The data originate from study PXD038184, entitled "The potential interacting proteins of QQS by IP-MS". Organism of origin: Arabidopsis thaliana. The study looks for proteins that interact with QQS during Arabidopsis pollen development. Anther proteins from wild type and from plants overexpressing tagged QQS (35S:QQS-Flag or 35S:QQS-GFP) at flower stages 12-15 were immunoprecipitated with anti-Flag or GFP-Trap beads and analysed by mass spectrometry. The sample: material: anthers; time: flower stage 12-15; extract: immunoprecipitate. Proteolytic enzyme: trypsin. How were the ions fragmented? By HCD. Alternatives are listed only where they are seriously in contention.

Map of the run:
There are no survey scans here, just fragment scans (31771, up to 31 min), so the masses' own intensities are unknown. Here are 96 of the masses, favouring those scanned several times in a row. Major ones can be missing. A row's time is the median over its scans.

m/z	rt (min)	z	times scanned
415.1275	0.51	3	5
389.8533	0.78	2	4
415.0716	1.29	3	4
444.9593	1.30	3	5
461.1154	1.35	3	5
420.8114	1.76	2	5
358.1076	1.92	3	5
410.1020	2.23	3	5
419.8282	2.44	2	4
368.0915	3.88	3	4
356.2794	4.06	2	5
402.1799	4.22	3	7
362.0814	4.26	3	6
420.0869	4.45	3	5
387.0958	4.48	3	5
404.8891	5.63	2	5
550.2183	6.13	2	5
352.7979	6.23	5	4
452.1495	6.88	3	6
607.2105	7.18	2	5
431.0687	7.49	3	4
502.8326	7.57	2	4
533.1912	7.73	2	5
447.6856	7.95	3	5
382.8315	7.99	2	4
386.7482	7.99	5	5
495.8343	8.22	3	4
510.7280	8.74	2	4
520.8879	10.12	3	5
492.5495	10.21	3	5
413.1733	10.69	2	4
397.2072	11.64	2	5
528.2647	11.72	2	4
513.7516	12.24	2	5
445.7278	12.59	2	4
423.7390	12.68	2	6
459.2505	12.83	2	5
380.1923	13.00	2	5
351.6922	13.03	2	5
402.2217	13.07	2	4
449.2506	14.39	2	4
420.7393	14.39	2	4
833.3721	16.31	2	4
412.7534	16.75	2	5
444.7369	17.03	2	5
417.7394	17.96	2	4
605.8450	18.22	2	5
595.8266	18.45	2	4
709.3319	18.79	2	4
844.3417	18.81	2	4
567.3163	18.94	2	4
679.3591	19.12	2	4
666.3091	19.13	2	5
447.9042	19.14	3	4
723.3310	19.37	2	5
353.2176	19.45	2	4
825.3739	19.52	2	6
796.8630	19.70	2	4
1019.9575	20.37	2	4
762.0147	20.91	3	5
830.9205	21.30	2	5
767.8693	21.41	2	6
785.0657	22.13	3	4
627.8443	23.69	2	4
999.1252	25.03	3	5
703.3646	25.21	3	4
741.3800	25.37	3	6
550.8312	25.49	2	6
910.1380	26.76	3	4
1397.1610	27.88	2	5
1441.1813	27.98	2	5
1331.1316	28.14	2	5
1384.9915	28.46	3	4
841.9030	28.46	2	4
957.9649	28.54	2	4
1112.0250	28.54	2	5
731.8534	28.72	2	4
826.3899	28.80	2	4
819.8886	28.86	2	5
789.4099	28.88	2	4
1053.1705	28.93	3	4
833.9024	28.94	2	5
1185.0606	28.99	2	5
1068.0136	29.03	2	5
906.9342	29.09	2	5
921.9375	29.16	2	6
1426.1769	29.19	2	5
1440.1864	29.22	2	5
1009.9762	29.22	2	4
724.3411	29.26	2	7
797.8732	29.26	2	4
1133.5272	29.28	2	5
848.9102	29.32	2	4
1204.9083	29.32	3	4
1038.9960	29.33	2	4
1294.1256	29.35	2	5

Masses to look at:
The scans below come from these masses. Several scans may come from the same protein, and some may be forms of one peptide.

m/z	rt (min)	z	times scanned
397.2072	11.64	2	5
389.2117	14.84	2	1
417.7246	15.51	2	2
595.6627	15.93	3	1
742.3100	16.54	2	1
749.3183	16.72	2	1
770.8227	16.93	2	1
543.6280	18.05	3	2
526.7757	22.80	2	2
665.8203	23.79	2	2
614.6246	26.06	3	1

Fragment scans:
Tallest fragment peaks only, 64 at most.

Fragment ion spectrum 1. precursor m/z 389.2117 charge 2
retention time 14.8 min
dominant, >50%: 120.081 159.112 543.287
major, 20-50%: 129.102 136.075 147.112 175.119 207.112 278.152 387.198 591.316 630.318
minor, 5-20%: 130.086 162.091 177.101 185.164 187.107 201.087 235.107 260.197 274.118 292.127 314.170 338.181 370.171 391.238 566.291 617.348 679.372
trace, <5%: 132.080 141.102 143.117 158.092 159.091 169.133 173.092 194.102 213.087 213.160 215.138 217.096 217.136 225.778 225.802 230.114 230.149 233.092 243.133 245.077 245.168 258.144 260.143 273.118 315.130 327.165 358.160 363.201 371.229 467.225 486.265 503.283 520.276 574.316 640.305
Match: SVAEIMK - 0.98
Labelled peaks: 159.112 -> a2, 591.316 -> y5, 129.102 -> y1-H2O, 147.112 -> y1, 278.152 -> y2, 314.170 -> internal AEI, 187.107 -> b2, 130.086 -> y1-NH3, 391.238 -> y3, 520.276 -> y4, 258.144 -> b3, 230.149 -> a3, 260.143 -> y2-H2O
Probable co-eluting peptide: FSGVPDR [z=2] - 175.119 -> y1, 235.107 -> b2, 292.127 -> b3, 387.198 -> y3, 486.265 -> y4, 543.287 -> y5, 630.318 -> y6

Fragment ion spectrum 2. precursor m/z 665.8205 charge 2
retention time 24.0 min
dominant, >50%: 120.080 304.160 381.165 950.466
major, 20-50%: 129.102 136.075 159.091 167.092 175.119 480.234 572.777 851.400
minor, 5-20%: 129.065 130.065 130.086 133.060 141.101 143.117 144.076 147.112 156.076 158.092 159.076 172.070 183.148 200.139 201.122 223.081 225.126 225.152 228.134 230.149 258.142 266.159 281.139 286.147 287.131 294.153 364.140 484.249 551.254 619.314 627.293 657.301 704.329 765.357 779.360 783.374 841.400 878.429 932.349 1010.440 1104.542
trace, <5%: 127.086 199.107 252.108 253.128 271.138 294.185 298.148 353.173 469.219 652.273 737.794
Match: WH(+57.02)VFWVDER - 0.70
Labelled peaks: 304.160 -> y2, 381.165 -> b2, 950.466 -> y7, 120.080 -> imm. F, 851.400 -> y6, 175.119 -> y1, 572.777 -> y8^2+, 480.234 -> b3, 159.091 -> imm. W, 657.301 -> p-NH3^2+, 704.329 -> y5, 294.153 -> internal H(+57.02)V, 158.092 -> y1-NH3, 286.147 -> y2-H2O, 266.159 -> internal H(+57.02)V-CO, 627.293 -> b4, 287.131 -> y2-NH3, 353.173 -> a2

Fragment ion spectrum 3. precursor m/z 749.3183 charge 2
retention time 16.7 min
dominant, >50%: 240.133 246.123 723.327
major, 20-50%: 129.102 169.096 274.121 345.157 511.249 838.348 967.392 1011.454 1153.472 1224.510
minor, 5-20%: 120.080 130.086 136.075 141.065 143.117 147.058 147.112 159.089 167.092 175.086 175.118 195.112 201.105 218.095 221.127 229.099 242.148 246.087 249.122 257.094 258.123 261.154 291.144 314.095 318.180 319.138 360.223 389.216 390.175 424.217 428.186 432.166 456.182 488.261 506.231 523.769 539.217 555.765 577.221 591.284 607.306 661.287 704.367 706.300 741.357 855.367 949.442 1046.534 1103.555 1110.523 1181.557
Match: VC(+71.04)AWEDPDSNYK - 0.75
Labelled peaks: 723.327 -> y6, 246.123 -> a2, 274.121 -> b2, 1224.510 -> y10, 1153.472 -> y9, 967.392 -> y8, 838.348 -> y7, 345.157 -> b3, 511.249 -> y4, 129.102 -> y1-H2O, 136.075 -> imm. Y, 246.087 -> internal C(+71.04)A, 218.095 -> internal C(+71.04)A-CO, 159.089 -> imm. W, 432.166 -> internal C(+71.04)AW, 147.112 -> y1, 706.300 -> y6-NH3, 577.221 -> internal PDSNY, 424.217 -> y3, 130.086 -> y1-NH3, 258.123 -> internal AW

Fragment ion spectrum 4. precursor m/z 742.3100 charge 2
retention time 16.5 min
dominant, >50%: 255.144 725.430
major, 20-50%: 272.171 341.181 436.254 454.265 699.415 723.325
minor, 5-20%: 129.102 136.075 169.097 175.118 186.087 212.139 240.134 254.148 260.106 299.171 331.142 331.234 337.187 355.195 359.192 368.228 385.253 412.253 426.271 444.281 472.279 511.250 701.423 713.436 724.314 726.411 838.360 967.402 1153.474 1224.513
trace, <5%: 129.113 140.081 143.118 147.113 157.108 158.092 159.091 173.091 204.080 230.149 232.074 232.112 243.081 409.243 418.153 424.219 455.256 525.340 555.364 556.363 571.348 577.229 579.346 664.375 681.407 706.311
Match: VC(+57.02)AWEDPDSNYK - 0.99
Labelled peaks: 723.325 -> y6, 260.106 -> b2, 331.142 -> b3, 1224.513 -> y10, 136.075 -> imm. Y, 1153.474 -> y9, 967.402 -> y8, 838.360 -> y7, 511.250 -> y4, 129.102 -> y1-H2O, 232.112 -> a2, 147.113 -> y1, 159.091 -> imm. W, 424.219 -> y3, 706.311 -> y6-NH3

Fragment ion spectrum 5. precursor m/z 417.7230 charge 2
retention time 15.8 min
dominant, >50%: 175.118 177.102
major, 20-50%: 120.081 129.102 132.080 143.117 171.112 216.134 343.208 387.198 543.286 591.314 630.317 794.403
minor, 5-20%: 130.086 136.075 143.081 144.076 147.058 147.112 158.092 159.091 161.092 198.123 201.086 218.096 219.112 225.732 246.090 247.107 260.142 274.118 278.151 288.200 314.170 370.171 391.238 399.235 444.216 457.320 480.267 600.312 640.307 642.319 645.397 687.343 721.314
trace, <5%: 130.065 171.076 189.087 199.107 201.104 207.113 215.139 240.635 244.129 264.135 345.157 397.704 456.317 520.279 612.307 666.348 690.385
Match: (+57.02)-SVAEIMK - 0.40
Labelled peaks: 591.314 -> y5, 216.134 -> a2, 129.102 -> y1-H2O, 260.142 -> y2-H2O, 147.112 -> y1, 278.151 -> y2, 130.086 -> y1-NH3, 391.238 -> y3, 244.129 -> b2, 690.385 -> y6, 520.279 -> y4

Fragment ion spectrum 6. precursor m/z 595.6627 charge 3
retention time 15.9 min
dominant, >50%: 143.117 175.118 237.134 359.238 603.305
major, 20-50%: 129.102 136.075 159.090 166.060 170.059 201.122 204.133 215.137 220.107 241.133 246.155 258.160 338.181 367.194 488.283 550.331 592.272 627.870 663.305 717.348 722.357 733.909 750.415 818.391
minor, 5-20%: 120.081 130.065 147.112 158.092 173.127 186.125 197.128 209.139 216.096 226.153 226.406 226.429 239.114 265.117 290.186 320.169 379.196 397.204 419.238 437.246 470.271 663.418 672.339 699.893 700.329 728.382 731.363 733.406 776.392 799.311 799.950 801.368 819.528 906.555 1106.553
Match: WVTYITDSPKPPPKR - 0.90
Labelled peaks: 175.118 -> y1, 258.160 -> a2, 750.415 -> y13^2+, 136.075 -> imm. Y, 159.090 -> imm. W, 799.950 -> y14^2+, 158.092 -> y1-NH3, 819.528 -> y7, 906.555 -> y8, 699.893 -> y12^2+

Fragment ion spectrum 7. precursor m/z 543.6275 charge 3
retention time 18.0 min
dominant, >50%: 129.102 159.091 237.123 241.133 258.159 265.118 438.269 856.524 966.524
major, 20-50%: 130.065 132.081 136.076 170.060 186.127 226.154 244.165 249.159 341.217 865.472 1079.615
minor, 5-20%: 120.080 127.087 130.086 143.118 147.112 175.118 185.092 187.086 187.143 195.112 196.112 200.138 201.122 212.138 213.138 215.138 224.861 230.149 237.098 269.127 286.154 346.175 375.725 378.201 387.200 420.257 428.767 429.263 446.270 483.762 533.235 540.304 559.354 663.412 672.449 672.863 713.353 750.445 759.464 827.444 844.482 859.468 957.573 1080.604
Match: WVTYITDSPKPPPK - 0.99
Labelled peaks: 129.102 -> y1-H2O, 258.159 -> a2, 438.269 -> y4, 159.091 -> imm. W, 966.524 -> y9, 136.076 -> imm. Y, 226.154 -> y2-H2O, 865.472 -> y8, 341.217 -> y3, 1079.615 -> y10, 244.165 -> y2, 147.112 -> y1, 750.445 -> y7, 540.304 -> y10^2+, 663.412 -> y6, 286.154 -> b2, 420.257 -> y4-H2O, 378.201 -> internal TYI, 483.762 -> y9^2+, 130.086 -> y1-NH3, 375.725 -> y7^2+, 387.200 -> b3

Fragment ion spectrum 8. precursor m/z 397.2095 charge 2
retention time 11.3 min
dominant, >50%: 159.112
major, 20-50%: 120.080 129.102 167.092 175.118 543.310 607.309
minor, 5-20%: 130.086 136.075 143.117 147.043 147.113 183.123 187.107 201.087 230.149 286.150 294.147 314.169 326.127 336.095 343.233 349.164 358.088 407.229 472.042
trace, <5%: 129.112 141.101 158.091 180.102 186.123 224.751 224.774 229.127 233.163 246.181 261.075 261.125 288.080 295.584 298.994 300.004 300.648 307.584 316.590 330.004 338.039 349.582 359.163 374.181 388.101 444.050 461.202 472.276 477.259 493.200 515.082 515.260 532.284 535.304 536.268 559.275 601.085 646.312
Compared with scan 1, the neutral mass is about 16.00 Da heavier. The peaks in common include scan 1's b2 and y1. Moved by the same mass: scan 1's y2 to 294.147, y3 to 407.229, y4 to 536.268, y5 to 607.309.
Match: SVAEIM(+15.99)K - 0.98
Labelled peaks: 159.112 -> a2, 543.310 -> y5-CH4SO, 129.102 -> y1-H2O, 607.309 -> y5, 187.107 -> b2, 294.147 -> y2, 407.229 -> y3, 147.113 -> y1, 230.149 -> a3, 314.169 -> internal AEI, 343.233 -> y3-CH4SO, 130.086 -> y1-NH3, 461.202 -> internal AEIM(+15.99), 536.268 -> y4, 472.276 -> y4-CH4SO

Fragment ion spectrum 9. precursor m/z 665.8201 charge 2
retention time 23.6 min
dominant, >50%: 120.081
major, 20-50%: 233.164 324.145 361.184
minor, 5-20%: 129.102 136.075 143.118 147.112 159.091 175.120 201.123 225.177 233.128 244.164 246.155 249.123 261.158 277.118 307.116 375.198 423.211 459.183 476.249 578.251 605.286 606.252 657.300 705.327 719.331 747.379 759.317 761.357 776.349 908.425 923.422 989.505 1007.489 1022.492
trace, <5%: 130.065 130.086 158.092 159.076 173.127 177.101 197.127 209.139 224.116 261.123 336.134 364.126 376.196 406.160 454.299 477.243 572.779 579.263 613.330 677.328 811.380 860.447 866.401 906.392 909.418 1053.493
Match: WHVFWVDE(+57.02)R - 0.75
Labelled peaks: 120.081 -> imm. F, 361.184 -> y2, 324.145 -> b2, 175.120 -> y1, 908.425 -> y6, 1007.489 -> y7, 159.091 -> imm. W, 423.211 -> b3, 459.183 -> y3-NH3, 761.357 -> y5, 657.300 -> p-NH3^2+, 158.092 -> y1-NH3, 572.779 -> y8^2+

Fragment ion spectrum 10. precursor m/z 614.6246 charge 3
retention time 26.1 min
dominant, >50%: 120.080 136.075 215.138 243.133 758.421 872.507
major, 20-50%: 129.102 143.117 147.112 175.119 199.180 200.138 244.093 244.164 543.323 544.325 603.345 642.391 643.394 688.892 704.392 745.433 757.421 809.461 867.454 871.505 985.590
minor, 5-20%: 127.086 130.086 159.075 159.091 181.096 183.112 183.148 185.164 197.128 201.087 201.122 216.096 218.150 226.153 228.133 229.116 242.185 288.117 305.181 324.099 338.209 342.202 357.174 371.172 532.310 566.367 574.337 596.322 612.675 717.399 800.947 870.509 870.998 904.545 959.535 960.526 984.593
Match: NELSEAMAEYTANLSAK - 0.99
Labelled peaks: 136.075 -> imm. Y, 129.102 -> y1-H2O, 704.392 -> y7, 200.138 -> y2-H2O, 603.345 -> y6, 244.093 -> b2, 867.454 -> y8, 147.112 -> y1, 357.174 -> b3, 201.122 -> y2-NH3, 305.181 -> y3, 532.310 -> y5, 216.096 -> a2, 288.117 -> internal SEA, 130.086 -> y1-NH3, 218.150 -> y2

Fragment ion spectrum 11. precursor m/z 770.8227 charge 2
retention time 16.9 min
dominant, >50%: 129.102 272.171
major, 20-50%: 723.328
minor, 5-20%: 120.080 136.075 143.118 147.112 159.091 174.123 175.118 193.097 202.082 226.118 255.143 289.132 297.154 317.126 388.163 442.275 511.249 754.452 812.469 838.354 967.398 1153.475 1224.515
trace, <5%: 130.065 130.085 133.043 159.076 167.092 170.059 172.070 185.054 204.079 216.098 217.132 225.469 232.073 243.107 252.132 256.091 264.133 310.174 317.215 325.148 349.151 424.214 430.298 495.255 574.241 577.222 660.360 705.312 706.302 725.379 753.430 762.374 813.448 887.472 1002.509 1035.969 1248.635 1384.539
Compared with scan 4, this peptide measures about 57.03 Da heavier. The peaks in common include scan 4's y1, y3, y4, y6, y7, y8, y9 and y10. Shifted by that mass: that scan's b2 to 317.126, b3 to 388.163.
Match: (+57.02)-VC(+57.02)AWEDPDSNYK - 0.90
Labelled peaks: 129.102 -> a1, 723.328 -> y6, 159.091 -> imm. W, 1224.515 -> y10, 136.075 -> imm. Y, 388.163 -> b3, 317.126 -> b2, 289.132 -> a2, 967.398 -> y8, 511.249 -> y4, 1153.475 -> y9, 202.082 -> internal SN, 838.354 -> y7, 147.112 -> y1, 133.043 -> imm. C(cam), 1384.539 -> y11, 310.174 -> y2, 232.073 -> internal C(+57.02)A, 705.312 -> y6-H2O, 130.085 -> y1-NH3, 706.302 -> y6-NH3, 577.222 -> internal PDSNY, 204.079 -> internal C(+57.02)A-CO, 424.214 -> y3, 574.241 -> b4

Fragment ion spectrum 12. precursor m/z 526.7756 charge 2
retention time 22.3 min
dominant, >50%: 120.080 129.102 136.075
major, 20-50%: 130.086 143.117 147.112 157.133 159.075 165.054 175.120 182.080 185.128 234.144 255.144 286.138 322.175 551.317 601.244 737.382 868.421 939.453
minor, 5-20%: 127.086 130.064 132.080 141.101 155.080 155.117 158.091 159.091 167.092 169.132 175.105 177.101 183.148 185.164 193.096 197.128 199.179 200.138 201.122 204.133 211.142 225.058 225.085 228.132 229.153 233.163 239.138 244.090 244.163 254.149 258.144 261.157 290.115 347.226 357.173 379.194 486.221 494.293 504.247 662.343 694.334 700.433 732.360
Match: LAME(+57.02)GFLSK - 0.75
Labelled peaks: 120.080 -> imm. F, 129.102 -> y1-H2O, 157.133 -> a2, 868.421 -> y7, 147.112 -> y1, 551.317 -> y5, 185.128 -> b2, 939.453 -> y8, 130.086 -> y1-NH3, 737.382 -> y6, 234.144 -> y2, 347.226 -> y3, 239.138 -> y4-NH3^2+, 494.293 -> y4, 504.247 -> internal E(+57.02)GFL

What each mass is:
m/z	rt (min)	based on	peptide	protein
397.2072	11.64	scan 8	SVAEIM(+15.99)K	PGL5
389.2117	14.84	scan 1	SVAEIMK	PGL5
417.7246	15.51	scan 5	(+57.02)-SVAEIMK (only a guess)	PGL5, if the peptide is right
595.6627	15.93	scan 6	WVTYITDSPKPPPKR	PGL5
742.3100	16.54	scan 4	VC(+57.02)AWEDPDSNYK	PGL5
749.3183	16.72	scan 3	VC(+71.04)AWEDPDSNYK (uncertain)	PGL5, if the peptide is right
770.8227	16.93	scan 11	(+57.02)-VC(+57.02)AWEDPDSNYK	PGL5
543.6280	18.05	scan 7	WVTYITDSPKPPPK	PGL5
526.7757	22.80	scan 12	LAME(+57.02)GFLSK (uncertain)	PGL5, if the peptide is right
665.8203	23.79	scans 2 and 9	WHVFWVDE(+57.02)R (uncertain)	PGL5, if the peptide is right
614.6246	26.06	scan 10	NELSEAMAEYTANLSAK	PGL5

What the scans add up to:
- Scans 1, 4, 6, 7, 8, 10 and 11: 5 peptides of Probable 6-phosphogluconolactonase 5 (PGL5, Q8LEV7). These scans cover residues 13-29, 76-87, 177-191 and 217-223 of its 252 residues. Scans 2, 3, 5, 9 and 12 may belong here too.